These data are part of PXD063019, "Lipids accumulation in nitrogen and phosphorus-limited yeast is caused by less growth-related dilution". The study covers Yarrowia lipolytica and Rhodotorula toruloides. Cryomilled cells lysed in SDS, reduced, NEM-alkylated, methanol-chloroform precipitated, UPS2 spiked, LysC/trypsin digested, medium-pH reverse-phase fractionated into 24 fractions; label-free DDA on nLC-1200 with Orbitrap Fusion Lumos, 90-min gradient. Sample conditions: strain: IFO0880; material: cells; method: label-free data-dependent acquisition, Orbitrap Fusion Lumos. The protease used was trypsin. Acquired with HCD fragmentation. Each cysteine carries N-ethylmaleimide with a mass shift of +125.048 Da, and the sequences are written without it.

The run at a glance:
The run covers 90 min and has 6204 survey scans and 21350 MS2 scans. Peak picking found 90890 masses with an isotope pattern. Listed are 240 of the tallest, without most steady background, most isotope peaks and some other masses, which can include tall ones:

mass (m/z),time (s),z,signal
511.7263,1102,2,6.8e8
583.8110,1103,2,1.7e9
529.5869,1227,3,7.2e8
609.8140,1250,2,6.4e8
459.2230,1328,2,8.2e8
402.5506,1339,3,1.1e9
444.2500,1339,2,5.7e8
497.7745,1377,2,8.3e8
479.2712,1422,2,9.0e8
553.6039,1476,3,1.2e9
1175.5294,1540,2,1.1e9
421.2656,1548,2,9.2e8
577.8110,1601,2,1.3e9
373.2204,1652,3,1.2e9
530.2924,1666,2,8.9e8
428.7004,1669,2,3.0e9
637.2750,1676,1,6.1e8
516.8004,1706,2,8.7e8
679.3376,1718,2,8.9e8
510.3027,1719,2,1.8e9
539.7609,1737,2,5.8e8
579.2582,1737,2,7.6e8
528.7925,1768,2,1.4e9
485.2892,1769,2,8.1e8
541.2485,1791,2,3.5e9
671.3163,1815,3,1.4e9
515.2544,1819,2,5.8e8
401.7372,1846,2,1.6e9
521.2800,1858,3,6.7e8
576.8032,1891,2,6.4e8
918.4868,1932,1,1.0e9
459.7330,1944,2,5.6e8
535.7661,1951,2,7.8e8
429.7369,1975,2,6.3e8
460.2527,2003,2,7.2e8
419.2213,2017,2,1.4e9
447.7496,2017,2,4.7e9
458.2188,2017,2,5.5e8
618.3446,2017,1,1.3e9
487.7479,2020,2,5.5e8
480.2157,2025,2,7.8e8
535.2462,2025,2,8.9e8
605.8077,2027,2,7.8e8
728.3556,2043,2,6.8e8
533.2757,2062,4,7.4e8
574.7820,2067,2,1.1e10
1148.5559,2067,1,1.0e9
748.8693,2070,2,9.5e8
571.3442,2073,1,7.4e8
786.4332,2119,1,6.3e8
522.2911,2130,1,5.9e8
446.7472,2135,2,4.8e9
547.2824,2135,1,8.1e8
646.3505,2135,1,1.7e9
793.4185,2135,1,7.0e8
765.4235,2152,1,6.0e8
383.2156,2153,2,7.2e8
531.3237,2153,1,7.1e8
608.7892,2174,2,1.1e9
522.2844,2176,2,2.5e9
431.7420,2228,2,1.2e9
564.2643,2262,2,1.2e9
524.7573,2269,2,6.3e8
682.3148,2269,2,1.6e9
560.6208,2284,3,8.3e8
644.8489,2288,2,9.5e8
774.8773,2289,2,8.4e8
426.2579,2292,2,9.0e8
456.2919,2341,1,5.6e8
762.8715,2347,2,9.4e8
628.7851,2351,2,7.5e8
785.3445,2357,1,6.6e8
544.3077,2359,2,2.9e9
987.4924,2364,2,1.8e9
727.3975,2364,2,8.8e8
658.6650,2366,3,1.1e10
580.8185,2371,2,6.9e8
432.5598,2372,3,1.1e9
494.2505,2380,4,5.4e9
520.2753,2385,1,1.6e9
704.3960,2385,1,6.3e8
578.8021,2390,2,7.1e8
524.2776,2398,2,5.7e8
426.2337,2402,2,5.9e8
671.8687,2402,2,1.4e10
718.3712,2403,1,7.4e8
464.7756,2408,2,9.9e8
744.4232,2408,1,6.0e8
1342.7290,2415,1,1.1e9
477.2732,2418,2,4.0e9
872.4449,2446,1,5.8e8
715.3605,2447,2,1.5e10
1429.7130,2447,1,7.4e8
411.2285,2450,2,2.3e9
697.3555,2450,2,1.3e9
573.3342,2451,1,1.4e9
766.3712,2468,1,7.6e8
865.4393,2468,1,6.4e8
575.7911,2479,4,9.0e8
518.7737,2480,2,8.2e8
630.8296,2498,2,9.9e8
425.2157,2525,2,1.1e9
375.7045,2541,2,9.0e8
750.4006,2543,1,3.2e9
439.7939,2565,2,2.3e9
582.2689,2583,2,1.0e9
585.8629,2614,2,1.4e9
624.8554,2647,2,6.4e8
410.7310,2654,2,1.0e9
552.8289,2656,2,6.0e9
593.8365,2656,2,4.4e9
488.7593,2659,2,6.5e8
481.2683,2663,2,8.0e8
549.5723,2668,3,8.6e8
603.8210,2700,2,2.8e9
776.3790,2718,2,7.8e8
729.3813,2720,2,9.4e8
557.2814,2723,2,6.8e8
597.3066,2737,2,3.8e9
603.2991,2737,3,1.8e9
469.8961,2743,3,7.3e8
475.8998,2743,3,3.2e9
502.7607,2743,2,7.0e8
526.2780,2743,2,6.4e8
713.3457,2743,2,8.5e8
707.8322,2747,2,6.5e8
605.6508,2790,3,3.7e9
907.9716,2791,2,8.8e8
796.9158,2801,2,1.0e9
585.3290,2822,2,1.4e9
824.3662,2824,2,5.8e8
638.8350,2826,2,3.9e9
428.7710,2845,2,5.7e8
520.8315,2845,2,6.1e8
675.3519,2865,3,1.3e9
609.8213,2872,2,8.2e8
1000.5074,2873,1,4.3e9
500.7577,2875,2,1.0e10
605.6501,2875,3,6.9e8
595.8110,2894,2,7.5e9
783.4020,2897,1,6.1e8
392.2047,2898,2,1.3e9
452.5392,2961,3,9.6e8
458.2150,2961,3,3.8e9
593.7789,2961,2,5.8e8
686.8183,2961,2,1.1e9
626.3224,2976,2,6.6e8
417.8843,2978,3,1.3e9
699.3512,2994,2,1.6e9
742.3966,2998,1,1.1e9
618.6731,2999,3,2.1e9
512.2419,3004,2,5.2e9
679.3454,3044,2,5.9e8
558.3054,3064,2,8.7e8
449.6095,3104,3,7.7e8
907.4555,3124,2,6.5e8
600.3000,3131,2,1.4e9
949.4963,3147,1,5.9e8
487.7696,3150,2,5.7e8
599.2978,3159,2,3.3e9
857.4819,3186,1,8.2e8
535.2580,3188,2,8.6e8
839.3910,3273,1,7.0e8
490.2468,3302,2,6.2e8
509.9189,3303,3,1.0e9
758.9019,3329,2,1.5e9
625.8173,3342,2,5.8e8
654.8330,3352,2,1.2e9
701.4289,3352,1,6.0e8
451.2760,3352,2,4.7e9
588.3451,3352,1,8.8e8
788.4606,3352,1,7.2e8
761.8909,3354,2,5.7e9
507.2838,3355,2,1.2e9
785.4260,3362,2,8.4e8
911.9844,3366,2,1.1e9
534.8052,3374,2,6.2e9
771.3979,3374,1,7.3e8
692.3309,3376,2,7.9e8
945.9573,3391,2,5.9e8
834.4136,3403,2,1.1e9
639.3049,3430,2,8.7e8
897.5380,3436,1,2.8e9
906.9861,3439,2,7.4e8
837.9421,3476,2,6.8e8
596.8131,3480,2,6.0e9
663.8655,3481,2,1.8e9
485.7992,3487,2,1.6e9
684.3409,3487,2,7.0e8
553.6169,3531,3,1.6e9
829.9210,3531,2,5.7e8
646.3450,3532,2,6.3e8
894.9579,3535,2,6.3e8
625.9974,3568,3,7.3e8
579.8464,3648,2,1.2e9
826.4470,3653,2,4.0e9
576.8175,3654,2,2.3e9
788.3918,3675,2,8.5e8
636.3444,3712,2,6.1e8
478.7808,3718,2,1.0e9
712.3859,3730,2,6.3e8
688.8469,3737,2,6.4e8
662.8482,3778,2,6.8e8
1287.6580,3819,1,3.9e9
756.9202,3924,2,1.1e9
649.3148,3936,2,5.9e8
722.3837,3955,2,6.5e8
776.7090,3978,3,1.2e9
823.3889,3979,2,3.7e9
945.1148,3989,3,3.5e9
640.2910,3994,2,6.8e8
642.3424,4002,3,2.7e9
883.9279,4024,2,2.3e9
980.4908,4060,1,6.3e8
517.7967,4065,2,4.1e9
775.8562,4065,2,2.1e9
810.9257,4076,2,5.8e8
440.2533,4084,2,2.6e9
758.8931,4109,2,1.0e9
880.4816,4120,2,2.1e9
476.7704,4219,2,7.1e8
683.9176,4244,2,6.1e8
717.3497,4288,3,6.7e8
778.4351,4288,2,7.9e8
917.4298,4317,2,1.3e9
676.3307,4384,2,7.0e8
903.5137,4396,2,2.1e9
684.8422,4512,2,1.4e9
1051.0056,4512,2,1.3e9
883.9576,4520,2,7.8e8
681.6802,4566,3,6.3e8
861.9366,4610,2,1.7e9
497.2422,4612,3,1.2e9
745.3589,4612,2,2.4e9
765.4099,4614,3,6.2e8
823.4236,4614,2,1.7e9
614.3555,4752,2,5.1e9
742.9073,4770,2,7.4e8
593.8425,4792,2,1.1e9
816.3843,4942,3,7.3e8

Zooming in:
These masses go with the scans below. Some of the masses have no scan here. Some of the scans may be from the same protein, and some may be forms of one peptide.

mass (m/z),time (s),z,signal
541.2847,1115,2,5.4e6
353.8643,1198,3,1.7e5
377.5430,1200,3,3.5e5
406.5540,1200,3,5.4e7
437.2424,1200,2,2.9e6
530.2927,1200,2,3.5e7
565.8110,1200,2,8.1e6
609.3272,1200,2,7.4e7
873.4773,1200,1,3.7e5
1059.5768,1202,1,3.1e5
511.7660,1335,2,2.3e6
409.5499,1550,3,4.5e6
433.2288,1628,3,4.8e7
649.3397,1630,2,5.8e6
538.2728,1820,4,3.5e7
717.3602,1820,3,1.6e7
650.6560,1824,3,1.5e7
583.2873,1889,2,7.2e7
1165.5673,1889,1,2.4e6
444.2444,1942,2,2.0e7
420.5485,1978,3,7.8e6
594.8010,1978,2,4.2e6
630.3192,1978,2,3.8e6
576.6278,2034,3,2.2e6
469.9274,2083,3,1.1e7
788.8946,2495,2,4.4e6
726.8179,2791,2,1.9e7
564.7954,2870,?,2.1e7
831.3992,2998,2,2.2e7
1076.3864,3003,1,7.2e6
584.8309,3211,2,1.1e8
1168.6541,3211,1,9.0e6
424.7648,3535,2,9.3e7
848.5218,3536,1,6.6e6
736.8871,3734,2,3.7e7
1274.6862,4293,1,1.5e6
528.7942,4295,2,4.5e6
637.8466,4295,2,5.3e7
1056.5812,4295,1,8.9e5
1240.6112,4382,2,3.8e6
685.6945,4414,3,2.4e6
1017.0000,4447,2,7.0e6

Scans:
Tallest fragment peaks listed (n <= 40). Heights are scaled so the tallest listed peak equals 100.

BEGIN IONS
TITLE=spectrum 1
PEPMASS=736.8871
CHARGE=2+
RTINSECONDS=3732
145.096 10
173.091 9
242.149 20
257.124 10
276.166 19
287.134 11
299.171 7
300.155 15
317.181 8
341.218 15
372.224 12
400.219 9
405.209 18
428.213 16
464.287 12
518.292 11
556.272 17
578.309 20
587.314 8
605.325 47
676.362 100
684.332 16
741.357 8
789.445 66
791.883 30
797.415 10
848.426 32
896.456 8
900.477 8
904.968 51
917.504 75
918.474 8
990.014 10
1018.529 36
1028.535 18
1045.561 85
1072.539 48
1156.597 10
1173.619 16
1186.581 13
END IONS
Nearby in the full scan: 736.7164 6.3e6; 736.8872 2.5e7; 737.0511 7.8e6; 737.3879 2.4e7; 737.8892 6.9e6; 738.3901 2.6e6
Best candidate: ADLQQQIASLETR
ID confidence: almost certain, 99%
Alternative assignments: nothing close
Protein: Cell wall surface anchor family protein (FGENESH: predicted gene_14.66, A0A0K3CQ97)
Marked peaks: y2 = 276.166, y3 = 405.209, y4 = 518.292, y5 = 605.325, y6 = 676.362, y7 = 789.445, y8 = 917.504, y9 = 1045.561, y10 = 1173.619, y10++ = 587.314, b3 = 300.155, b4 = 428.213, b5 = 556.272, b6 = 684.332, b7 = 797.415, y8-NH3 = 900.477, y9-NH3 = 1028.535, y10-NH3 = 1156.597, y10-H2O++ = 578.309, a4 = 400.219, internal-LQ = 242.149, internal-QQ = 257.124

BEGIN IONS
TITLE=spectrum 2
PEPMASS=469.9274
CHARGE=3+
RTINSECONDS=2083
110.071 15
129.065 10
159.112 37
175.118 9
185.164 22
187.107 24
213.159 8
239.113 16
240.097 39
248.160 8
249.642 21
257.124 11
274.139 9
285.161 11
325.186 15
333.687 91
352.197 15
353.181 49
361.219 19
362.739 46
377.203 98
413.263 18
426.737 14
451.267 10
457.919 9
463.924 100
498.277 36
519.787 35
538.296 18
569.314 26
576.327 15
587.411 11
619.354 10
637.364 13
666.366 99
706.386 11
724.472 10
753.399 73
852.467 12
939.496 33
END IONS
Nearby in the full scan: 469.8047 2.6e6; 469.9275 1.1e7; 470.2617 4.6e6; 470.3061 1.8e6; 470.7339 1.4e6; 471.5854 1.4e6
Best candidate: QQLVSVSPAHSVR
ID confidence: almost certain, 99%
Alternative assignments: nothing close
Protein: IPT/TIG domain-containing protein (FGENESH: predicted gene_11.227, A0A0K3CN29)
Marked peaks: y1 = 175.118, y3 = 361.219, y4 = 498.277, y4++ = 249.642, y5 = 569.314, y5++ = 285.161, y6 = 666.366, y6++ = 333.687, y7 = 753.399, y7++ = 377.203, y8 = 852.467, y8++ = 426.737, y9 = 939.496, y10++ = 519.787, y11++ = 576.327, b2 = 257.124, b2-H2O = 239.113, b2-NH3 = 240.097, b3-H2O = 352.197, b3-NH3 = 353.181, b4-H2O = 451.267, b5-H2O = 538.296, b6-H2O = 637.364, precursor-H2O+++ = 463.924, internal-VS-CO = 159.112, internal-LV-CO = 185.164, internal-VS = 187.107, internal-LV = 213.159, internal-SVS = 274.139, immonium H = 110.071

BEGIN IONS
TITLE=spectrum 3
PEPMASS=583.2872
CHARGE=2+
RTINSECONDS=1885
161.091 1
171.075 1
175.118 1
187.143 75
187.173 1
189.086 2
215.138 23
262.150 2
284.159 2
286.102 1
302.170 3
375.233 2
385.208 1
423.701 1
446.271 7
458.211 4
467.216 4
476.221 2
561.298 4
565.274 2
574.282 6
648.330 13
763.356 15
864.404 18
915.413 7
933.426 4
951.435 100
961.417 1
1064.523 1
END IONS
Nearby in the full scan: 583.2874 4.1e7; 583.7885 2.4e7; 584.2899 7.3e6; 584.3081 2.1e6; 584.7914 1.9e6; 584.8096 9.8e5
Best candidate: TLSTDSDALSR
ID confidence: almost certain, 99%
Alternative assignments: nothing close
Protein: RHTO0S14e04720g1_1 (RHTO0S_14e04720g, A0A061BHZ1)
Marked peaks: y1 = 175.118, y2 = 262.150, y3 = 375.233, y4 = 446.271, y5 = 561.298, y6 = 648.330, y7 = 763.356, y8 = 864.404, y9 = 951.435, y9++ = 476.221, y10 = 1064.523, b2 = 215.138, b3 = 302.170, y8-H2O++ = 423.701, y9-H2O = 933.426, y9-H2O++ = 467.216, b3-H2O = 284.159, b4-H2O = 385.208, a2 = 187.143, precursor-H2O++ = 574.282, internal-ST-CO = 161.091, internal-ST-H2O = 171.075, internal-ST = 189.086

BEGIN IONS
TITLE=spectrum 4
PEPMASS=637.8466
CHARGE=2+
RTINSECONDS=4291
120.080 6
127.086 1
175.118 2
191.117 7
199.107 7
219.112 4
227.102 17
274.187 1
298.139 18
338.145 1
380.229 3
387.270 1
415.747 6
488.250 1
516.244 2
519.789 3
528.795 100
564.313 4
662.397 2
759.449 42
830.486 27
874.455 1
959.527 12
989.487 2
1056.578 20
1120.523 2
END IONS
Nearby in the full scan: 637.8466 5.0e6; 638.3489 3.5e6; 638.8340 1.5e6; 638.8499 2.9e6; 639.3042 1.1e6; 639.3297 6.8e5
Best candidate: FAPEAPFQLVR
ID confidence: almost certain, 99%
Alternative assignments: nothing close
Protein: RHTO0S14e04720g1_1 (RHTO0S_14e04720g, A0A061BHZ1)
Marked peaks: y1 = 175.118, y2 = 274.187, y3 = 387.270, y5 = 662.397, y6 = 759.449, y6++ = 380.229, y7 = 830.486, y7++ = 415.747, y8 = 959.527, y9 = 1056.578, y9++ = 528.795, y10++ = 564.313, b2 = 219.112, b5 = 516.244, y9-H2O++ = 519.789, a2 = 191.117, a5 = 488.250, internal-PE-CO = 199.107, internal-PE = 227.102, internal-APE = 298.139, immonium F = 120.080

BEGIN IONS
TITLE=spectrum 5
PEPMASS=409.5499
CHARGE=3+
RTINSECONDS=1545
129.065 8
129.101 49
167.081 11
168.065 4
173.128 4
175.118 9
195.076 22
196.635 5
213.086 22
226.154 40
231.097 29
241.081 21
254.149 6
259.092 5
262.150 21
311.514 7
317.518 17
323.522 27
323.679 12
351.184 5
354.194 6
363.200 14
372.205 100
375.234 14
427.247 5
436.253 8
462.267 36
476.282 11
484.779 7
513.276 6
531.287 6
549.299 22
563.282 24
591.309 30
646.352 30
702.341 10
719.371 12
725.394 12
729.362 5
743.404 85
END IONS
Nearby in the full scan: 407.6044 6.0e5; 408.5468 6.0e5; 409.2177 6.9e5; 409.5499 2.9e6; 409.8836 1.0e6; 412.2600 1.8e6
Best candidate: EEPKPPSSLSR
ID confidence: almost certain, 99%
Alternative assignments: nothing close
Protein: Phosphatidate cytidylyltransferase (FGENESH: predicted gene_3.119, A0A0K3CAZ9)
Marked peaks: y1 = 175.118, y2 = 262.150, y3 = 375.234, y4 = 462.267, y5 = 549.299, y6 = 646.352, y6++ = 323.679, y7 = 743.404, y7++ = 372.205, y8++ = 436.253, y9++ = 484.779, y9+++ = 323.522, b2 = 259.092, y5-H2O = 531.287, y7-H2O = 725.394, y7-H2O++ = 363.200, y8-H2O++ = 427.247, b2-H2O = 241.081, b5-H2O = 563.282, a2 = 231.097, internal-PK = 226.154

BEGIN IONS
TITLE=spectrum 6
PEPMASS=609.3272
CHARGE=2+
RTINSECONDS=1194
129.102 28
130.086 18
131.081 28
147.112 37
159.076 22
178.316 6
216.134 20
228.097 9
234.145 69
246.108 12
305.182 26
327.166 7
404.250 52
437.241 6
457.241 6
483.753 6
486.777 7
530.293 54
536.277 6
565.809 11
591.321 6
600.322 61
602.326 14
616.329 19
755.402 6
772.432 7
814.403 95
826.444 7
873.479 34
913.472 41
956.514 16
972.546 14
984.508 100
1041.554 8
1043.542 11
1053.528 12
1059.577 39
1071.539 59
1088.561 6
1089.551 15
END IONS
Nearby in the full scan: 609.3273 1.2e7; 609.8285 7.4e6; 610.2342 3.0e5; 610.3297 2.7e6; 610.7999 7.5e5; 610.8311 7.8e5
Best candidate: SASVTRPDVASK
ID confidence: almost certain, 99%
Alternative assignments: nothing close
Protein: Phosphatidate cytidylyltransferase (FGENESH: predicted gene_3.119, A0A0K3CAZ9)
Marked peaks: y1 = 147.112, y2 = 234.145, y3 = 305.182, y4 = 404.250, y6 = 616.329, y7 = 772.432, y8 = 873.479, y8++ = 437.241, y9 = 972.546, y9++ = 486.777, y10 = 1059.577, y10++ = 530.293, y11++ = 565.809, b2 = 159.076, b3 = 246.108, b6 = 602.326, b8 = 814.403, b9 = 913.472, b9++ = 457.241, b10 = 984.508, b11 = 1071.539, b11++ = 536.277, y1-H2O = 129.102, y1-NH3 = 130.086, y2-H2O = 216.134, y7-NH3 = 755.402, b3-H2O = 228.097, b4-H2O = 327.166, b10-H2O++ = 483.753, b11-H2O = 1053.528, a2 = 131.081, a10 = 956.514, a11 = 1043.542, precursor-H2O++ = 600.322

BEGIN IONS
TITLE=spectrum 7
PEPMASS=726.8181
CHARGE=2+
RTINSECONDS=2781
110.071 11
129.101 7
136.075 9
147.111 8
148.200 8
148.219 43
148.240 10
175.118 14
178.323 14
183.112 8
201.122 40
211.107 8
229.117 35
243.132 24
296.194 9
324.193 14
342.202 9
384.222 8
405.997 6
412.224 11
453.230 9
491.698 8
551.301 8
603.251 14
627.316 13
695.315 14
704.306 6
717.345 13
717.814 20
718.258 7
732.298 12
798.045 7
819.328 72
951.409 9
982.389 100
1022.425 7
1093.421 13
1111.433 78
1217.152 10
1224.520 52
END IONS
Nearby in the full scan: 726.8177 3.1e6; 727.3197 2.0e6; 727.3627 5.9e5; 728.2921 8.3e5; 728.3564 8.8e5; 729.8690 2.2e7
Best candidate: EVIEYSEACER
ID confidence: almost certain, 99%
Alternative assignments: nothing close
Protein: Cell wall surface anchor family protein (FGENESH: predicted gene_14.66, A0A0K3CQ97)
Marked peaks: y1 = 175.118, y4 = 603.251, y5 = 732.298, y6 = 819.328, y7 = 982.389, y7++ = 491.698, y8 = 1111.433, y9 = 1224.520, b2 = 229.117, b3 = 342.202, y8-H2O = 1093.421, b2-H2O = 211.107, b3-H2O = 324.193, b4-H2O = 453.230, a2 = 201.122, precursor-H2O++ = 717.814, internal-IE = 243.132, immonium Y = 136.075

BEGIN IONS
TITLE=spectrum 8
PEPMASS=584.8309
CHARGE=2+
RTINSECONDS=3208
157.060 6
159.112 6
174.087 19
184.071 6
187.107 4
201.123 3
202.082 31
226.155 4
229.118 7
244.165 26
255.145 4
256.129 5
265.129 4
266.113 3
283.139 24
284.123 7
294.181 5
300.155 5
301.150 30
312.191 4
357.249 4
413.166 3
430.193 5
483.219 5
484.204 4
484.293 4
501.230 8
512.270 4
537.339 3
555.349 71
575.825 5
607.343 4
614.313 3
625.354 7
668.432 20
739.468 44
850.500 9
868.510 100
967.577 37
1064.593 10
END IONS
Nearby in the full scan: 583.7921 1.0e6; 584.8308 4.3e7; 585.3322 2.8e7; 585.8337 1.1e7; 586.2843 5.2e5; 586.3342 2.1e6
Best candidate: NSVEAIPTLPK
ID confidence: almost certain, 99%
Alternative assignments: nothing close
Protein: RHTO0S14e04720g1_1 (RHTO0S_14e04720g, A0A061BHZ1)
Marked peaks: y2 = 244.165, y3 = 357.249, y5 = 555.349, y6 = 668.432, y7 = 739.468, y8 = 868.510, y9 = 967.577, y9++ = 484.293, b2 = 202.082, b3 = 301.150, b4 = 430.193, b5 = 501.230, b6 = 614.313, y2-H2O = 226.155, y5-H2O = 537.339, y8-H2O = 850.500, b2-H2O = 184.071, b3-H2O = 283.139, b3-NH3 = 284.123, b4-NH3 = 413.166, b5-H2O = 483.219, b5-NH3 = 484.204, a2 = 174.087, precursor-H2O++ = 575.825, internal-SV-CO = 159.112, internal-SV = 187.107, internal-VE-CO = 201.123, internal-VE = 229.118, internal-IPT-H2O = 294.181, internal-VEA = 300.155, internal-IPT = 312.191

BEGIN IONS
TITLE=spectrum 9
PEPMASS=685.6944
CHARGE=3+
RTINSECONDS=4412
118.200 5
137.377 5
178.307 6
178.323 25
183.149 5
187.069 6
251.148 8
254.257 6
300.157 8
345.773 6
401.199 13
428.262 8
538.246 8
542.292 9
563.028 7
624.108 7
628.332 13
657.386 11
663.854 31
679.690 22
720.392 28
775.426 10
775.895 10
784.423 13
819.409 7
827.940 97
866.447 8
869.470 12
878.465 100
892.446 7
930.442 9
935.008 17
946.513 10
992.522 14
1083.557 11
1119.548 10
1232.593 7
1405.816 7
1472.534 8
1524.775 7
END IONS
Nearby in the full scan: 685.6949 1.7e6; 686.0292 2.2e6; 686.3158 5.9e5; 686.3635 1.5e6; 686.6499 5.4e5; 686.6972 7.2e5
Best candidate: ADLTSQLATAHNEIASLTAK
ID confidence: almost certain, 99%
Alternative assignments: nothing close
Protein: Cell wall surface anchor family protein (FGENESH: predicted gene_14.66, A0A0K3CQ97)
Marked peaks: y9 = 946.513, y10++ = 542.292, y12++ = 628.332, y13++ = 663.854, y14++ = 720.392, y15++ = 784.423, y16++ = 827.940, y17++ = 878.465, y18++ = 935.008, y19++ = 992.522, b2 = 187.069, b3 = 300.157, b4 = 401.199, y15-H2O++ = 775.426, y17-H2O++ = 869.470, precursor-H2O+++ = 679.690

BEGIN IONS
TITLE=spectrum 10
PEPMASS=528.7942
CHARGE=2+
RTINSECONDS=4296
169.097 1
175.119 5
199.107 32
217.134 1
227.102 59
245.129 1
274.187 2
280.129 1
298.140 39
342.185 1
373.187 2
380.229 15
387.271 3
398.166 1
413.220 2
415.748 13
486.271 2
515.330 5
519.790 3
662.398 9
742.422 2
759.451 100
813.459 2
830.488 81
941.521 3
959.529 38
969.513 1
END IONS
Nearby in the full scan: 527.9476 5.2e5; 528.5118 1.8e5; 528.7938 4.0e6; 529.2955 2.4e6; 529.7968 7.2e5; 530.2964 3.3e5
Relative to scan 4, this peptide measures about 218.10 Da lighter. The two peak together, so the shorter may have broken off the longer in the ion source. The peaks in common include scan 4's y2, y3, y5, y6, y6++, y7, y7++ and y8. Moved by the same mass: scan 4's b5 to 298.140 (b3 here).
Best candidate: PEAPFQLVR
ID confidence: almost certain, 99%
Alternative assignments: nothing close
Protein: RHTO0S14e04720g1_1 (RHTO0S_14e04720g, A0A061BHZ1)
Marked peaks: y1 = 175.119, y2 = 274.187, y3 = 387.271, y4 = 515.330, y5 = 662.398, y6 = 759.451, y6++ = 380.229, y7 = 830.488, y7++ = 415.748, y8 = 959.529, b2 = 227.102, b3 = 298.140, y6-NH3 = 742.422, y7-NH3 = 813.459, y8-H2O = 941.521, b3-H2O = 280.129, a2 = 199.107, precursor-H2O++ = 519.790, internal-AP = 169.097, internal-PF-CO = 217.134, internal-PF = 245.129, internal-PFQ = 373.187, internal-PFQL = 486.271

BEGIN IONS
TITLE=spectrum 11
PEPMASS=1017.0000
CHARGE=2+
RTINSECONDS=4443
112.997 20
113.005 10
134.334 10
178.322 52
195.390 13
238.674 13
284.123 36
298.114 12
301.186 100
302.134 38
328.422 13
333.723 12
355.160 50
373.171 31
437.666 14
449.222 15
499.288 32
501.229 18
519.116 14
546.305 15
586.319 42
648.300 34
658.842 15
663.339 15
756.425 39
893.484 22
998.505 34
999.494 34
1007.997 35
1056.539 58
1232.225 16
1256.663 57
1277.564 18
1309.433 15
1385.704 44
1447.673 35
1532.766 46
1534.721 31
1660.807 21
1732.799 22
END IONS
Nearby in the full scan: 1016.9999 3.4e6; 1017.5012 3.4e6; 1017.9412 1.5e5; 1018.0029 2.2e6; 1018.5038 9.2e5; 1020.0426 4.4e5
Best candidate: [Acetyl]-SATAQFESIYHGLSPTPGK
ID confidence: almost certain, 99%
Alternative assignments: nothing close
Protein: FACT complex subunit POB3 (FGENESH: predicted gene_14.111, A0A0K3CQE5)
Marked peaks: y3 = 301.186, y5 = 499.288, y6 = 586.319, y8 = 756.425, y9 = 893.484, y10 = 1056.539, y12 = 1256.663, y13 = 1385.704, y14 = 1532.766, y15 = 1660.807, b3 = 302.134, b4 = 373.171, b5 = 501.229, b6 = 648.300, b11 = 1277.564, b13 = 1447.673, b14 = 1534.721, b16 = 1732.799, b3-H2O = 284.123, b4-H2O = 355.160, precursor-H2O++ = 1007.997

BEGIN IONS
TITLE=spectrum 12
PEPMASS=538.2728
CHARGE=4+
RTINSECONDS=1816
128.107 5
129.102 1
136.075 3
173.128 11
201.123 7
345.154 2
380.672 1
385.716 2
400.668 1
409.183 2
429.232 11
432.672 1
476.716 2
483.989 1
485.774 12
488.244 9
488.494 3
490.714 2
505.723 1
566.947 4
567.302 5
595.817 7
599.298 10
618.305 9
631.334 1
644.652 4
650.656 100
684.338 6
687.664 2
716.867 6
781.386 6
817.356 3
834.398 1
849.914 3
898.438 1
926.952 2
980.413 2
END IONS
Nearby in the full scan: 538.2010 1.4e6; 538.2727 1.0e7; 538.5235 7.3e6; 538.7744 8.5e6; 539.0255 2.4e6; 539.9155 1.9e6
Best candidate: VTPGPHEGNAGYLSSSPARPR
ID confidence: almost certain, 99%
Alternative assignments: nothing close
Protein: BY PROTMAP: gi|472588587|gb|EMS26059.1| AGC/YANK protein kinase [Rhodosporidium toruloides NP11] gi|647396376|emb|CDR38506.1| RHTO0S03e10264g1_1 [Rhodosporidium toruloides] (FGENESH: predicted gene_1.447, A0A0K3CBR7)
Marked peaks: y7++ = 385.716, y8++ = 429.232, y9++ = 485.774, y10++ = 567.302, y11++ = 595.817, y12++ = 631.334, y14++ = 716.867, y15++ = 781.386, y16++ = 849.914, y16+++ = 566.947, y17++ = 898.438, y17+++ = 599.298, y18++ = 926.952, y18+++ = 618.305, y19+++ = 650.656, y19++++ = 488.244, y20+++ = 684.338, b2 = 201.123, a2 = 173.128, immonium Y = 136.075, y19++++ iso1 = 488.494

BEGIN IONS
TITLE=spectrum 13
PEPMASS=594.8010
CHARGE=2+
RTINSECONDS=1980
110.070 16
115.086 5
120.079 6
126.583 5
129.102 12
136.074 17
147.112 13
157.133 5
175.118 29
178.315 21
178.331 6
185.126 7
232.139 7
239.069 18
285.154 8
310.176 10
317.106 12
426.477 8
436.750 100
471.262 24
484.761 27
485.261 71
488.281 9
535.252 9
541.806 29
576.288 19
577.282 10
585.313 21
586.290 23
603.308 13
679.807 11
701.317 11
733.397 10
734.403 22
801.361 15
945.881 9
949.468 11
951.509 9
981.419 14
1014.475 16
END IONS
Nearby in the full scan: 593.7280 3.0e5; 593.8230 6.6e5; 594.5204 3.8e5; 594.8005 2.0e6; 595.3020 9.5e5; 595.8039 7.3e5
Best candidate: SNDLRDELAR
ID confidence: about even, 50%
Alternative assignments: nothing close
Protein: Cell wall surface anchor family protein (FGENESH: predicted gene_14.66, A0A0K3CQ97), if the peptide is right
Marked peaks: y1 = 175.118, y4 = 488.281, y5 = 603.308, y7++ = 436.750, b3 = 317.106, b5 = 586.290, b6 = 701.317, b9 = 1014.475, y4-NH3 = 471.262, y8-H2O++ = 485.261, internal-LA-CO = 157.133, internal-LA = 185.126

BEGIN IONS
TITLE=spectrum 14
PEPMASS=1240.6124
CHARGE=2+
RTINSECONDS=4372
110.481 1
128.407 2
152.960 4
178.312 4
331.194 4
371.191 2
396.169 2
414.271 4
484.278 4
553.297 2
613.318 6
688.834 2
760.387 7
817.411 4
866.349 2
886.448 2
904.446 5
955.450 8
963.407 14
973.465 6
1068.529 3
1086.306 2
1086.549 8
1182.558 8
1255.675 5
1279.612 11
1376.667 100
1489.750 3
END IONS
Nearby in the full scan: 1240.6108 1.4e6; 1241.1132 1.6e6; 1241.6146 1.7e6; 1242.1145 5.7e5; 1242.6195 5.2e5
Best candidate: AEVALEFGSSLPPPPSGDAEDPVAK
ID confidence: highly likely, 90%
Alternative assignments: nothing close
Protein: FACT complex subunit POB3 (FGENESH: predicted gene_14.111, A0A0K3CQE5)
Marked peaks: y4 = 414.271, y12 = 1182.558, y13 = 1279.612, y14 = 1376.667, y14++ = 688.834, y15 = 1489.750, b4 = 371.191, b5 = 484.278, b6 = 613.318, b7 = 760.387, b8 = 817.411, b9 = 904.446, b10-H2O = 973.465, b11-H2O = 1086.549

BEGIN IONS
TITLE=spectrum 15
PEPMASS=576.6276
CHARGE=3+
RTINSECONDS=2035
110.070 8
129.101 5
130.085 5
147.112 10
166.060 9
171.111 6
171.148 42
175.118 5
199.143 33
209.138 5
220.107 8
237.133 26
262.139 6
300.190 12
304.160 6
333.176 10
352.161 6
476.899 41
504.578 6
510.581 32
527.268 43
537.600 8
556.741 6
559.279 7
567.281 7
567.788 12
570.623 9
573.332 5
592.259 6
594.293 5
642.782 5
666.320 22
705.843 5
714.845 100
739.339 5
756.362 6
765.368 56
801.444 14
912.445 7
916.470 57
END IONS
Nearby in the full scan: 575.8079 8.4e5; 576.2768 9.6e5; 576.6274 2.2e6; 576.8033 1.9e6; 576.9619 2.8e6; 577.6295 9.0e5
Best candidate: VVTPGSFQSHDGQAAVK
ID confidence: highly likely, 90%
Alternative assignments: nothing close
Protein: FACT complex subunit POB3 (FGENESH: predicted gene_14.111, A0A0K3CQE5)
Marked peaks: y1 = 147.112, y6 = 573.332, y9 = 912.445, y11++ = 594.293, y13++ = 666.320, y14++ = 714.845, y14+++ = 476.899, y15++ = 765.368, y15+++ = 510.581, b2 = 199.143, b3 = 300.190, y1-H2O = 129.101, y1-NH3 = 130.085, y14-H2O++ = 705.843, y15-H2O++ = 756.362, a2 = 171.148, precursor-H2O+++ = 570.623, internal-AV = 171.111, immonium H = 110.070

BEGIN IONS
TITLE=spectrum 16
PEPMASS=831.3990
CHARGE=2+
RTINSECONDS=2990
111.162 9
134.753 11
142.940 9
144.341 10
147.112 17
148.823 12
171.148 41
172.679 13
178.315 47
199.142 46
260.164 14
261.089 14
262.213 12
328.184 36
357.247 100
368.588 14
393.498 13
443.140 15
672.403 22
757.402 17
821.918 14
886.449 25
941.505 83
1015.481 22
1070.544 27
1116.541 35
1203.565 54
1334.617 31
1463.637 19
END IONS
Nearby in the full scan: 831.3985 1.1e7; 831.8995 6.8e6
Best candidate: VVEMSTEEGDEVPLK
ID confidence: almost certain, 99%
Alternative assignments: nothing close
Protein: ER membrane protein complex subunit 2 (FGENESH: predicted gene_12.76, A0A0K3CNK8)
Marked peaks: y1 = 147.112, y3 = 357.247, y7 = 757.402, y8 = 886.449, y9 = 1015.481, y10 = 1116.541, y11 = 1203.565, y12 = 1334.617, y13 = 1463.637, b2 = 199.142, b3 = 328.184, a2 = 171.148, internal-EM = 261.089

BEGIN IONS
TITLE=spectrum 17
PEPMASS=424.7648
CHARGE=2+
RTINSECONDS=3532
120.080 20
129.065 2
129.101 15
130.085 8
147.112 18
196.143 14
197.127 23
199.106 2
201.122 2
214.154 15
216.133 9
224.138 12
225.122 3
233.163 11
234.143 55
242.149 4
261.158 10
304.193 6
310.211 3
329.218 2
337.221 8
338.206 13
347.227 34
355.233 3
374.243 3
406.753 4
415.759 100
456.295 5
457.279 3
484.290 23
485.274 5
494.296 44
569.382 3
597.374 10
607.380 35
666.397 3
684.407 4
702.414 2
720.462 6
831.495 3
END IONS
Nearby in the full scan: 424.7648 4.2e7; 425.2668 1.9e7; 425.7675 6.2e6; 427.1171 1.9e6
Best candidate: QLLFISK
ID confidence: almost certain, 99%
Alternative assignments: nothing close
Protein: FACT complex subunit POB3 (FGENESH: predicted gene_14.111, A0A0K3CQE5)
Marked peaks: y1 = 147.112, y2 = 234.143, y3 = 347.227, y4 = 494.296, y5 = 607.380, y5++ = 304.193, y6 = 720.462, b2 = 242.149, b3 = 355.233, b6 = 702.414, y1-H2O = 129.101, y1-NH3 = 130.085, y2-H2O = 216.133, y3-H2O = 329.218, b2-H2O = 224.138, b2-NH3 = 225.122, b3-H2O = 337.221, b3-NH3 = 338.206, b4-H2O = 484.290, b4-NH3 = 485.274, b5-H2O = 597.374, b6-H2O = 684.407, a2 = 214.154, precursor-H2O++ = 415.759, internal-IS = 201.122, internal-LF-CO = 233.163, internal-LF = 261.158, internal-LLF = 374.243, immonium F = 120.080

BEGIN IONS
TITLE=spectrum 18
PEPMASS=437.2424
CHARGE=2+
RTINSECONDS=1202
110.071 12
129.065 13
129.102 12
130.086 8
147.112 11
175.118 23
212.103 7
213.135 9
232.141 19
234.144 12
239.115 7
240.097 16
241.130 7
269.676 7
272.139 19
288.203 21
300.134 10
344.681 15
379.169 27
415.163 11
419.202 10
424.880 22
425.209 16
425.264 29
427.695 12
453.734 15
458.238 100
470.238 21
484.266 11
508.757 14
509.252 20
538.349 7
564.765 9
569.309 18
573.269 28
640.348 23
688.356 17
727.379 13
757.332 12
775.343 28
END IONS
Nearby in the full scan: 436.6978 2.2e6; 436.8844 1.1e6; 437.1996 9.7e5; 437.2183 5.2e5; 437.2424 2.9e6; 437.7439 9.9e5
Compared with scan 6, the neutral mass is about 344.17 Da lighter. The two peak together, so the shorter may have broken off the longer in the ion source. The peaks in common include scan 6's y1 and y2. Moved by the same mass: scan 6's b8 to 470.238 (b4 here), b9 to 569.309 (b5 here), b10 to 640.348 (b6 here), b11 to 727.379 (b7 here).
Best candidate: TRPDVASK
ID confidence: highly likely, 95%
Alternative assignments: nothing close
Protein: Phosphatidate cytidylyltransferase (FGENESH: predicted gene_3.119, A0A0K3CAZ9)
Marked peaks: y1 = 147.112, y2 = 234.144, b4 = 470.238, b5 = 569.309, b6 = 640.348, b7 = 727.379, y1-H2O = 129.102, y1-NH3 = 130.086, b2-NH3 = 241.130

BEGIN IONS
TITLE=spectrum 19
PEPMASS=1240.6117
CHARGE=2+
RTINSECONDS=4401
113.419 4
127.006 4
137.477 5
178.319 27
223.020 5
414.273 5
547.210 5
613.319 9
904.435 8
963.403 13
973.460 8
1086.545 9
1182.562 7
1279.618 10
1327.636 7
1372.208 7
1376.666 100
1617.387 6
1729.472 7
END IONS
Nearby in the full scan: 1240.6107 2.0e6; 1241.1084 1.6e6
The same precursor as scan 14 and at about the same time. Shared peaks include scan 14's b6, b9, y4, y12, y13 and y14.
Best candidate: AEVALEFGSSLPPPPSGDAEDPVAK
ID confidence: highly likely, 90%
Alternative assignments: nothing close
Protein: FACT complex subunit POB3 (FGENESH: predicted gene_14.111, A0A0K3CQE5)
Marked peaks: y4 = 414.273, y12 = 1182.562, y13 = 1279.618, y14 = 1376.666, b6 = 613.319, b9 = 904.435, b10-H2O = 973.460, b11-H2O = 1086.545

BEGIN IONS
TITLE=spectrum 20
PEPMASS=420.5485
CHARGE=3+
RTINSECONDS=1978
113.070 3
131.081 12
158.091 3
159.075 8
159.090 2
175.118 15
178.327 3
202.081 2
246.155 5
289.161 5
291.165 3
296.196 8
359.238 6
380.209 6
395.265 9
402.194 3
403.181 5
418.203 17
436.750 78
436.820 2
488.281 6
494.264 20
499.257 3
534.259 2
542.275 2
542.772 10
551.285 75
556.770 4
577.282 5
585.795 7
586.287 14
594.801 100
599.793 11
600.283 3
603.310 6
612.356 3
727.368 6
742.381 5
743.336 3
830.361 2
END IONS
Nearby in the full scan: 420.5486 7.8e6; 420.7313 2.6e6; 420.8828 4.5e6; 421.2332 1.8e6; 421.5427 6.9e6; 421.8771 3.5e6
Best candidate: ASNDLRDELAR
ID confidence: almost certain, 99%
Alternative assignments: nothing close
Protein: Cell wall surface anchor family protein (FGENESH: predicted gene_14.66, A0A0K3CQ97)
Marked peaks: y1 = 175.118, y2 = 246.155, y3 = 359.238, y4 = 488.281, y5 = 603.310, y6++ = 380.209, y7++ = 436.750, y8++ = 494.264, y9++ = 551.285, y10++ = 594.801, b2 = 159.075, y1-NH3 = 158.091, y5-NH3 = 586.287, y6-NH3 = 742.381, y9-H2O++ = 542.275, y9-NH3++ = 542.772, y10-H2O++ = 585.795, b10-H2O++ = 534.259, a2 = 131.081, internal-SN = 202.081, internal-NDLR = 499.257

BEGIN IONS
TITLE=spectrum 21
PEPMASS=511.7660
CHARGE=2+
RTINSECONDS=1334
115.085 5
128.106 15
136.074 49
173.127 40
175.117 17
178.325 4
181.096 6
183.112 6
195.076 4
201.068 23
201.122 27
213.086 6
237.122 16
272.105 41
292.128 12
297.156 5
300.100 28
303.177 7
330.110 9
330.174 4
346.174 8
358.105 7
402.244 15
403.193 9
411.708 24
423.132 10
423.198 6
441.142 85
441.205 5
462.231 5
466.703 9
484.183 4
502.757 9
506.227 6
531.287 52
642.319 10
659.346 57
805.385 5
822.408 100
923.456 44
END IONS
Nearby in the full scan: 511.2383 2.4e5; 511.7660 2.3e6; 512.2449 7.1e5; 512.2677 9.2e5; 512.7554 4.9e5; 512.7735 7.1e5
Best candidate: VTYQQ[Deamidated]VQR
ID confidence: almost certain, 99%
Alternative assignments: nothing close
Protein: FACT complex subunit POB3 (FGENESH: predicted gene_14.111, A0A0K3CQE5)
Marked peaks: y1 = 175.117, y2 = 303.177, y3 = 402.244, y4 = 531.287, y5 = 659.346, y5++ = 330.174, y6 = 822.408, y6++ = 411.708, y7 = 923.456, y7++ = 462.231, b2 = 201.122, y5-NH3 = 642.319, y6-NH3 = 805.385, y6-NH3++ = 403.193, b2-H2O = 183.112, b3-H2O = 346.174, a2 = 173.127, precursor-H2O++ = 502.757, internal-YQ = 292.128, immonium Y = 136.074

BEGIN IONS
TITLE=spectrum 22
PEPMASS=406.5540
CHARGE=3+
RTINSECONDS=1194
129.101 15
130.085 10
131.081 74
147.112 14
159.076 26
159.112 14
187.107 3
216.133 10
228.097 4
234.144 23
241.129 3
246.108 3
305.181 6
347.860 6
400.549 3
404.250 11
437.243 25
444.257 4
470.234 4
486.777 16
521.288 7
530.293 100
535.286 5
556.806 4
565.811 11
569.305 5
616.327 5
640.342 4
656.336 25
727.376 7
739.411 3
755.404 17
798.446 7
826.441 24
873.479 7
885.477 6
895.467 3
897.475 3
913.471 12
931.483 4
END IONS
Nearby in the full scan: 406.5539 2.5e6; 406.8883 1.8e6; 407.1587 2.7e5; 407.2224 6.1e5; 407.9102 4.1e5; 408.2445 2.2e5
Same neutral mass as scan 6, at another charge and at about the same time. The peaks in common include that scan's y3, y4, y6, y8, y8++, y9++, y10++ and y11++.
Best candidate: SASVTRPDVASK
ID confidence: almost certain, 99%
Alternative assignments: nothing close
Protein: Phosphatidate cytidylyltransferase (FGENESH: predicted gene_3.119, A0A0K3CAZ9)
Marked peaks: y1 = 147.112, y2 = 234.144, y3 = 305.181, y4 = 404.250, y6 = 616.327, y8 = 873.479, y8++ = 437.243, y9++ = 486.777, y10++ = 530.293, y11++ = 565.811, b2 = 159.076, b3 = 246.108, b9 = 913.471, y1-H2O = 129.101, y1-NH3 = 130.085, y2-H2O = 216.133, y7-NH3 = 755.404, y10-H2O++ = 521.288, y11-H2O++ = 556.806, b3-H2O = 228.097, b9-H2O = 895.467, a2 = 131.081, a9 = 885.477, precursor-H2O+++ = 400.549, internal-SV-CO = 159.112, internal-SV = 187.107, internal-SVTR = 444.257, internal-TRPD = 470.234

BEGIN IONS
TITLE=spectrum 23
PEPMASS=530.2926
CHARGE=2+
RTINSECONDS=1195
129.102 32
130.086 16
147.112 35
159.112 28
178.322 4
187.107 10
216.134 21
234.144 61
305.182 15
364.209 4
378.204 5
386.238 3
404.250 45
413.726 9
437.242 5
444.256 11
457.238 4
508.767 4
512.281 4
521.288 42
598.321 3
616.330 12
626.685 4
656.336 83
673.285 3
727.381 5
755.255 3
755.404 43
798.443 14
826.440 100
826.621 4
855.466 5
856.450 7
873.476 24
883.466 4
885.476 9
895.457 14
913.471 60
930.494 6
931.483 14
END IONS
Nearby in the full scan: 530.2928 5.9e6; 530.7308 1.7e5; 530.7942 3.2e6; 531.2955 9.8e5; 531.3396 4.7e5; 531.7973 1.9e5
Relative to scan 6, this peptide measures about 158.07 Da lighter. The two peak together, so the shorter may have broken off the longer in the ion source. Recurring here: scan 6's y1, y2, y3, y4, y6, y8 and y8++. Shifted by that mass, divided by the ion's charge: scan 6's b6 to 444.256 (b4 here), b8 to 656.336 (b6 here), b9 to 755.404 (b7 here), b9++ to 378.204 (b7++ here), b10 to 826.440 (b8 here).
Best candidate: SVTRPDVASK
ID confidence: almost certain, 99%
Alternative assignments: nothing close
Protein: Phosphatidate cytidylyltransferase (FGENESH: predicted gene_3.119, A0A0K3CAZ9)
Marked peaks: y1 = 147.112, y2 = 234.144, y3 = 305.182, y4 = 404.250, y6 = 616.330, y8 = 873.476, y8++ = 437.242, b2 = 187.107, b4 = 444.256, b6 = 656.336, b7 = 755.404, b7++ = 378.204, b8 = 826.440, b8++ = 413.726, b9 = 913.471, b9++ = 457.238, y1-H2O = 129.102, y1-NH3 = 130.086, y2-H2O = 216.134, y4-H2O = 386.238, y6-H2O = 598.321, y8-H2O = 855.466, y8-NH3 = 856.450, b9-H2O = 895.457, a2 = 159.112, a8 = 798.443, a9 = 885.476, precursor-H2O++ = 521.288

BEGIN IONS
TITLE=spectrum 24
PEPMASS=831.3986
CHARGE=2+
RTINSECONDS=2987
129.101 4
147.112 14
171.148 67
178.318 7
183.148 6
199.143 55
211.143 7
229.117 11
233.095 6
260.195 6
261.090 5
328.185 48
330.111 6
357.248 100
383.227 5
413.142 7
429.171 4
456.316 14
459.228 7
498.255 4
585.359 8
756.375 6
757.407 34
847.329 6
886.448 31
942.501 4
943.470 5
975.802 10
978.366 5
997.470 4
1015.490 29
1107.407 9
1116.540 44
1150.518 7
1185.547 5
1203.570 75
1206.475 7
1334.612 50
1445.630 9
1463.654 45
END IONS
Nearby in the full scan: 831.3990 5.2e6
Same precursor as scan 16 and at about the same time. Shared peaks include that scan's y3, y7, y8, y9, y10, y11, y12 and y13.
Best candidate: VVEMSTEEGDEVPLK
ID confidence: almost certain, 99%
Alternative assignments: nothing close
Protein: ER membrane protein complex subunit 2 (FGENESH: predicted gene_12.76, A0A0K3CNK8)
Marked peaks: y1 = 147.112, y2 = 260.195, y3 = 357.248, y4 = 456.316, y5 = 585.359, y7 = 757.407, y8 = 886.448, y9 = 1015.490, y10 = 1116.540, y11 = 1203.570, y12 = 1334.612, y13 = 1463.654, b2 = 199.143, b3 = 328.185, b4 = 459.228, b11 = 1206.475, y1-H2O = 129.101, y13-H2O = 1445.630, a2 = 171.148, internal-PL-CO = 183.148, internal-PL = 211.143, internal-VE = 229.117, internal-EM-CO = 233.095, internal-EM = 261.090

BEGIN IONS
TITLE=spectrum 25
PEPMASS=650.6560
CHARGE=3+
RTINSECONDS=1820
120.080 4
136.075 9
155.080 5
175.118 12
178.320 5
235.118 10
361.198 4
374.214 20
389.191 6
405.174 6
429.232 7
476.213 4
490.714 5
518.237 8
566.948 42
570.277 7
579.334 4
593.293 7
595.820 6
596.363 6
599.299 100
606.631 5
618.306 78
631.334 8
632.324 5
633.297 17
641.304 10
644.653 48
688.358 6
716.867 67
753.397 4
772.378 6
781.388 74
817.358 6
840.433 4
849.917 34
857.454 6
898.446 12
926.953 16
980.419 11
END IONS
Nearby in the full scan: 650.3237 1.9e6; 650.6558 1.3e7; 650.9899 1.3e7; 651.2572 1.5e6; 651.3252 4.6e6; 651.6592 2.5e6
Against scan 12, the neutral mass is about 200.12 Da lighter. Recurring here: scan 12's y14++, y15++, y16++, y16+++, y17++, y17+++, y18++ and y18+++.
Best candidate: PGPHEGNAGYLSSSPARPR
ID confidence: almost certain, 99%
Alternative assignments: nothing close
Protein: BY PROTMAP: gi|472588587|gb|EMS26059.1| AGC/YANK protein kinase [Rhodosporidium toruloides NP11] gi|647396376|emb|CDR38506.1| RHTO0S03e10264g1_1 [Rhodosporidium toruloides] (FGENESH: predicted gene_1.447, A0A0K3CBR7)
Marked peaks: y1 = 175.118, y5 = 596.363, y8 = 857.454, y8++ = 429.232, y11++ = 595.820, y12++ = 631.334, y13++ = 688.358, y14++ = 716.867, y15++ = 781.388, y16++ = 849.917, y16+++ = 566.948, y17++ = 898.446, y17+++ = 599.299, y18++ = 926.953, y18+++ = 618.306, b2 = 155.080, b4 = 389.191, b5 = 518.237, b9 = 817.358, b10 = 980.419, b10++ = 490.714, y5-NH3 = 579.334, y7-NH3 = 753.397, y8-NH3 = 840.433, y15-H2O++ = 772.378, a4 = 361.198, precursor-H2O+++ = 644.653, internal-PH = 235.118, immonium Y = 136.075

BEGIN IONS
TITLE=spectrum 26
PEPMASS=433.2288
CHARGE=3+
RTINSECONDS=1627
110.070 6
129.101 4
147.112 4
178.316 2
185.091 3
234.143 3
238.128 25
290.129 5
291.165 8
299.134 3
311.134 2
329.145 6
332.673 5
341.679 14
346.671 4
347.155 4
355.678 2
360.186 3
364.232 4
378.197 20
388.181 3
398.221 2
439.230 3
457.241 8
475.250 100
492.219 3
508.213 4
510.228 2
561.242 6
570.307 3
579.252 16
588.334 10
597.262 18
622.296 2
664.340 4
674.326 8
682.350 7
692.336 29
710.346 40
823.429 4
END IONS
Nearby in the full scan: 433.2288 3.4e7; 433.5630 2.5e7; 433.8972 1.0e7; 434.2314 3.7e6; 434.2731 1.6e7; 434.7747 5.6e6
Best candidate: PTHSSSLLPSGSK
ID confidence: highly likely, 90%
Alternative assignments: nothing close
Protein: Creatinase/aminopeptidase (AAT19DRAFT_9594, A0A2T0A2N5)
Marked peaks: y1 = 147.112, y2 = 234.143, y3 = 291.165, y4 = 378.197, y5 = 475.250, y5++ = 238.128, y6 = 588.334, b5 = 510.228, b6 = 597.262, b6++ = 299.134, b7 = 710.346, b7++ = 355.678, b8 = 823.429, y1-H2O = 129.101, y4-H2O = 360.186, y5-H2O = 457.241, b5-H2O = 492.219, b6-H2O = 579.252, b6-H2O++ = 290.129, b7-H2O = 692.336, b7-H2O++ = 346.671, a7 = 682.350, internal-PS = 185.091, internal-PSGS = 329.145, immonium H = 110.070

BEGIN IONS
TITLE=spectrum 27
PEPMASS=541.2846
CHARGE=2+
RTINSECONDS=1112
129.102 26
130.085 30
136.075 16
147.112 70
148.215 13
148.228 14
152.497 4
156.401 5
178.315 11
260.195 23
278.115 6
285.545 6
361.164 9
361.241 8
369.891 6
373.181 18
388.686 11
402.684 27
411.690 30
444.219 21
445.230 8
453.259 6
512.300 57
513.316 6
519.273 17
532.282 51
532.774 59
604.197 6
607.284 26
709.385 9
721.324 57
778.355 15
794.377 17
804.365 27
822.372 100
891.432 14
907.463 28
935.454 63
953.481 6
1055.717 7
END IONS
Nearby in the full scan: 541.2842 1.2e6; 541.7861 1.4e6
Best candidate: RTDAYNTIK
ID confidence: highly likely, 90%
Alternative assignments: nothing close
Protein: Cell wall surface anchor family protein (FGENESH: predicted gene_14.66, A0A0K3CQ97)
Marked peaks: y1 = 147.112, y2 = 260.195, y3 = 361.241, y6 = 709.385, b3 = 373.181, b4 = 444.219, b5 = 607.284, b6 = 721.324, b6++ = 361.164, b7 = 822.372, b7++ = 411.690, b8 = 935.454, y1-H2O = 129.102, y1-NH3 = 130.085, b7-H2O = 804.365, b7-H2O++ = 402.684, a7 = 794.377, a8 = 907.463, precursor-H2O++ = 532.282, precursor-NH3++ = 532.774, internal-YN = 278.115, immonium Y = 136.075

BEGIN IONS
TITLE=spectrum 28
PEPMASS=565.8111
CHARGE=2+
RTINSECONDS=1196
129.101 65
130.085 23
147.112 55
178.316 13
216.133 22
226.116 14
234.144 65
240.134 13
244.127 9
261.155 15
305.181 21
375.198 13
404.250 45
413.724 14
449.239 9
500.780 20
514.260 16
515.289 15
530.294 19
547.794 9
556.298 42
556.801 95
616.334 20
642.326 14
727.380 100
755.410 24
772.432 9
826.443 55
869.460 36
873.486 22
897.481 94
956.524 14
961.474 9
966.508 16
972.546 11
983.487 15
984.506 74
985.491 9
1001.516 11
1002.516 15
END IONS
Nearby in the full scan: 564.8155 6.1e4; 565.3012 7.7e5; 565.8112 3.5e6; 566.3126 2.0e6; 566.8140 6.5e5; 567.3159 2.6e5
Relative to scan 23, this peptide measures about 71.04 Da heavier. The two peak together, so the shorter may have broken off the longer in the ion source. Recurring here: scan 23's y1, y2, y3, y4, y6 and y8. Shifted by that mass, divided by the ion's charge: scan 23's b4 to 515.289 (b5 here), b6 to 727.380 (b7 here), b7 to 826.443 (b8 here), b7++ to 413.724 (b8++ here), b8 to 897.481 (b9 here).
Best candidate: ASVTRPDVASK
ID confidence: almost certain, 99%
Alternative assignments: nothing close
Protein: Phosphatidate cytidylyltransferase (FGENESH: predicted gene_3.119, A0A0K3CAZ9)
Marked peaks: y1 = 147.112, y2 = 234.144, y3 = 305.181, y4 = 404.250, y6 = 616.334, y7 = 772.432, y8 = 873.486, y9 = 972.546, y10++ = 530.294, b5 = 515.289, b7 = 727.380, b8 = 826.443, b8++ = 413.724, b9 = 897.481, b9++ = 449.239, b10 = 984.506, y1-H2O = 129.101, y1-NH3 = 130.085, y2-H2O = 216.133, y7-NH3 = 755.410, b3-H2O = 240.134, b10-H2O = 966.508, precursor-H2O++ = 556.801

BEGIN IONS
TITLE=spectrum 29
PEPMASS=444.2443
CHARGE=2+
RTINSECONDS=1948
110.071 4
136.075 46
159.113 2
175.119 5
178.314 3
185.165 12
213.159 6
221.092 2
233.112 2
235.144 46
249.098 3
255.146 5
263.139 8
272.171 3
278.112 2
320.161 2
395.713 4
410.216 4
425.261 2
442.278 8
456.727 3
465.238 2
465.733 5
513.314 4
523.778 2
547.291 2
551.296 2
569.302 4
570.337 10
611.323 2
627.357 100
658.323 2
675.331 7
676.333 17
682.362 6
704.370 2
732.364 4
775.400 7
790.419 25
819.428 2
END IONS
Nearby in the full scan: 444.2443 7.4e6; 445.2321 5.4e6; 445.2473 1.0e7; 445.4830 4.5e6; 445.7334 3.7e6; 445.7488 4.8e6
Best candidate: unidentified
Part of the spectrum fits: VREPSYVQHAADHLR (4+, m/z 445.23): y1 = 175.119, y3 = 425.261, b5 = 569.302, y5 = 611.323, y6 = 682.362, b6 = 732.364, y7 = 819.428

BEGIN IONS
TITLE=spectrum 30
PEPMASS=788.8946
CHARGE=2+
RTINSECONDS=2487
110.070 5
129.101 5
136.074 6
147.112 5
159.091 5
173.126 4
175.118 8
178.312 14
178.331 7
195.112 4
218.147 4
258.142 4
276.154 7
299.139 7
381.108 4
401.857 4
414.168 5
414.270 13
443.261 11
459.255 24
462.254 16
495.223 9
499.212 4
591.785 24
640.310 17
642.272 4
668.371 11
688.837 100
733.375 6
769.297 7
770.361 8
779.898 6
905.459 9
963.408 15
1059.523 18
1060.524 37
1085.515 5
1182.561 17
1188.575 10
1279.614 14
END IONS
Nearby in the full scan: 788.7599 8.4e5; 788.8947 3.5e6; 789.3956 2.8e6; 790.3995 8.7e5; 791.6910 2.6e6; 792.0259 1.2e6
Relative to scan 19, this peptide measures about 903.43 Da lighter. Shared peaks include scan 19's y4, y12 and y13.
Best candidate: SLPPPPSGDAEDPVAK
ID confidence: almost certain, 99%
Alternative assignments: nothing close
Protein: FACT complex subunit POB3 (FGENESH: predicted gene_14.111, A0A0K3CQE5)
Marked peaks: y1 = 147.112, y2 = 218.147, y4 = 414.270, y11 = 1085.515, y12 = 1182.561, y12++ = 591.785, y13 = 1279.614, y13++ = 640.310, y14++ = 688.837, y1-H2O = 129.101, a2 = 173.126, internal-PP = 195.112

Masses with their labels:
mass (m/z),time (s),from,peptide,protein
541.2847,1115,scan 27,RTDAYNTIK,Cell wall surface anchor family protein (A0A0K3CQ97)
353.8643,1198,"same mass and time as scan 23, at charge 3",SVTRPDVASK,Phosphatidate cytidylyltransferase (A0A0K3CAZ9)
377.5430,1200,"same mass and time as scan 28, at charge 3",ASVTRPDVASK,Phosphatidate cytidylyltransferase (A0A0K3CAZ9)
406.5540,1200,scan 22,SASVTRPDVASK,Phosphatidate cytidylyltransferase (A0A0K3CAZ9)
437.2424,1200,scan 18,TRPDVASK,Phosphatidate cytidylyltransferase (A0A0K3CAZ9)
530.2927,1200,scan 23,SVTRPDVASK,Phosphatidate cytidylyltransferase (A0A0K3CAZ9)
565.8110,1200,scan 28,ASVTRPDVASK,Phosphatidate cytidylyltransferase (A0A0K3CAZ9)
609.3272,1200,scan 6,SASVTRPDVASK,Phosphatidate cytidylyltransferase (A0A0K3CAZ9)
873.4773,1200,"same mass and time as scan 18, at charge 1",TRPDVASK,Phosphatidate cytidylyltransferase (A0A0K3CAZ9)
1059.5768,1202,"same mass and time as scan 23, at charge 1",SVTRPDVASK,Phosphatidate cytidylyltransferase (A0A0K3CAZ9)
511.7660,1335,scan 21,VTYQQ[Deamidated]VQR,FACT complex subunit POB3 (A0A0K3CQE5)
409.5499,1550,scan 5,EEPKPPSSLSR,Phosphatidate cytidylyltransferase (A0A0K3CAZ9)
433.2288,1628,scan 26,PTHSSSLLPSGSK,Creatinase/aminopeptidase (A0A2T0A2N5)
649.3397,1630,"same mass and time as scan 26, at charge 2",PTHSSSLLPSGSK,Creatinase/aminopeptidase (A0A2T0A2N5)
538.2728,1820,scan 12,VTPGPHEGNAGYLSSSPARPR,BY PROTMAP: gi|472588587|gb|EMS26059.1| AGC/YANK protein kinase [Rhodosporidium toruloides NP11] gi|647396376|emb|CDR38506.1| RHTO0S03e10264g1_1 [Rhodosporidium toruloides] (A0A0K3CBR7)
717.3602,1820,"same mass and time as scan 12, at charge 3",VTPGPHEGNAGYLSSSPARPR,BY PROTMAP: gi|472588587|gb|EMS26059.1| AGC/YANK protein kinase [Rhodosporidium toruloides NP11] gi|647396376|emb|CDR38506.1| RHTO0S03e10264g1_1 [Rhodosporidium toruloides] (A0A0K3CBR7)
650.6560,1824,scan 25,PGPHEGNAGYLSSSPARPR,BY PROTMAP: gi|472588587|gb|EMS26059.1| AGC/YANK protein kinase [Rhodosporidium toruloides NP11] gi|647396376|emb|CDR38506.1| RHTO0S03e10264g1_1 [Rhodosporidium toruloides] (A0A0K3CBR7)
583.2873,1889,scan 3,TLSTDSDALSR,RHTO0S14e04720g1_1 (A0A061BHZ1)
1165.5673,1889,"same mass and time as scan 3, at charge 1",TLSTDSDALSR,RHTO0S14e04720g1_1 (A0A061BHZ1)
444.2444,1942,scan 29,unknown,-
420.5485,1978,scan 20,ASNDLRDELAR,Cell wall surface anchor family protein (A0A0K3CQ97)
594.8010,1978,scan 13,SNDLRDELAR (uncertain),"Cell wall surface anchor family protein (A0A0K3CQ97), if the peptide is right"
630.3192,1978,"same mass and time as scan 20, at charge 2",ASNDLRDELAR,Cell wall surface anchor family protein (A0A0K3CQ97)
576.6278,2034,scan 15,VVTPGSFQSHDGQAAVK,FACT complex subunit POB3 (A0A0K3CQE5)
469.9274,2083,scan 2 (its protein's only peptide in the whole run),QQLVSVSPAHSVR,IPT/TIG domain-containing protein (A0A0K3CN29) (rests on one peptide)
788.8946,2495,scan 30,SLPPPPSGDAEDPVAK,FACT complex subunit POB3 (A0A0K3CQE5)
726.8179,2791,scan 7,EVIEYSEACER,Cell wall surface anchor family protein (A0A0K3CQ97)
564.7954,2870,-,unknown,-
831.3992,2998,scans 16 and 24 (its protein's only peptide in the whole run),VVEMSTEEGDEVPLK,ER membrane protein complex subunit 2 (A0A0K3CNK8) (rests on one peptide)
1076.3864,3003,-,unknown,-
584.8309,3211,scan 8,NSVEAIPTLPK,RHTO0S14e04720g1_1 (A0A061BHZ1)
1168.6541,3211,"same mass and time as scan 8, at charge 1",NSVEAIPTLPK,RHTO0S14e04720g1_1 (A0A061BHZ1)
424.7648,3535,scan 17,QLLFISK,FACT complex subunit POB3 (A0A0K3CQE5)
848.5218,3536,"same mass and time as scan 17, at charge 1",QLLFISK,FACT complex subunit POB3 (A0A0K3CQE5)
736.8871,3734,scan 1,ADLQQQIASLETR,Cell wall surface anchor family protein (A0A0K3CQ97)
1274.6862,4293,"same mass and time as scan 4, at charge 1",FAPEAPFQLVR,RHTO0S14e04720g1_1 (A0A061BHZ1)
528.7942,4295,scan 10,PEAPFQLVR,RHTO0S14e04720g1_1 (A0A061BHZ1)
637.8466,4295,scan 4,FAPEAPFQLVR,RHTO0S14e04720g1_1 (A0A061BHZ1)
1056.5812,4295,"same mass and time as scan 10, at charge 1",PEAPFQLVR,RHTO0S14e04720g1_1 (A0A061BHZ1)
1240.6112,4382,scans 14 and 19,AEVALEFGSSLPPPPSGDAEDPVAK,FACT complex subunit POB3 (A0A0K3CQE5)
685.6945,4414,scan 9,ADLTSQLATAHNEIASLTAK,Cell wall surface anchor family protein (A0A0K3CQ97)
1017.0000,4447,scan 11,[Acetyl]-SATAQFESIYHGLSPTPGK,FACT complex subunit POB3 (A0A0K3CQE5)

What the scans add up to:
- Scans 1, 7, 9, 20 and 27: 5 peptides of Cell wall surface anchor family protein (FGENESH: predicted gene_14.66, A0A0K3CQ97). These scans cover residues 73-81, 720-730, 1537-1549, 1611-1630 and 1753-1763 of its 1981 residues. Scan 13 may belong here too.
- Scans 3, 4, 8 and 10: 4 peptides of RHTO0S14e04720g1_1 (RHTO0S_14e04720g, A0A061BHZ1). These scans cover residues 47-57 and 540-561 of its 612 residues.
- Scans 5, 6, 18, 22, 23 and 28: 5 peptides of Phosphatidate cytidylyltransferase (FGENESH: predicted gene_3.119, A0A0K3CAZ9). These scans cover residues 6-17 and 142-152 of its 644 residues.
- Scans 11, 14, 15, 17, 19, 21 and 30: 6 peptides of FACT complex subunit POB3 (FGENESH: predicted gene_14.111, A0A0K3CQE5). These scans cover residues 2-20, 142-166, 284-291, 376-392 and 408-414 of its 586 residues.
- Scans 12 and 25: 2 peptides of BY PROTMAP: gi|472588587|gb|EMS26059.1| AGC/YANK protein kinase [Rhodosporidium toruloides NP11] gi|647396376|emb|CDR38506.1| RHTO0S03e10264g1_1 [Rhodosporidium toruloides] (FGENESH: predicted gene_1.447, A0A0K3CBR7). These scans cover residues 431-451 of its 515 residues.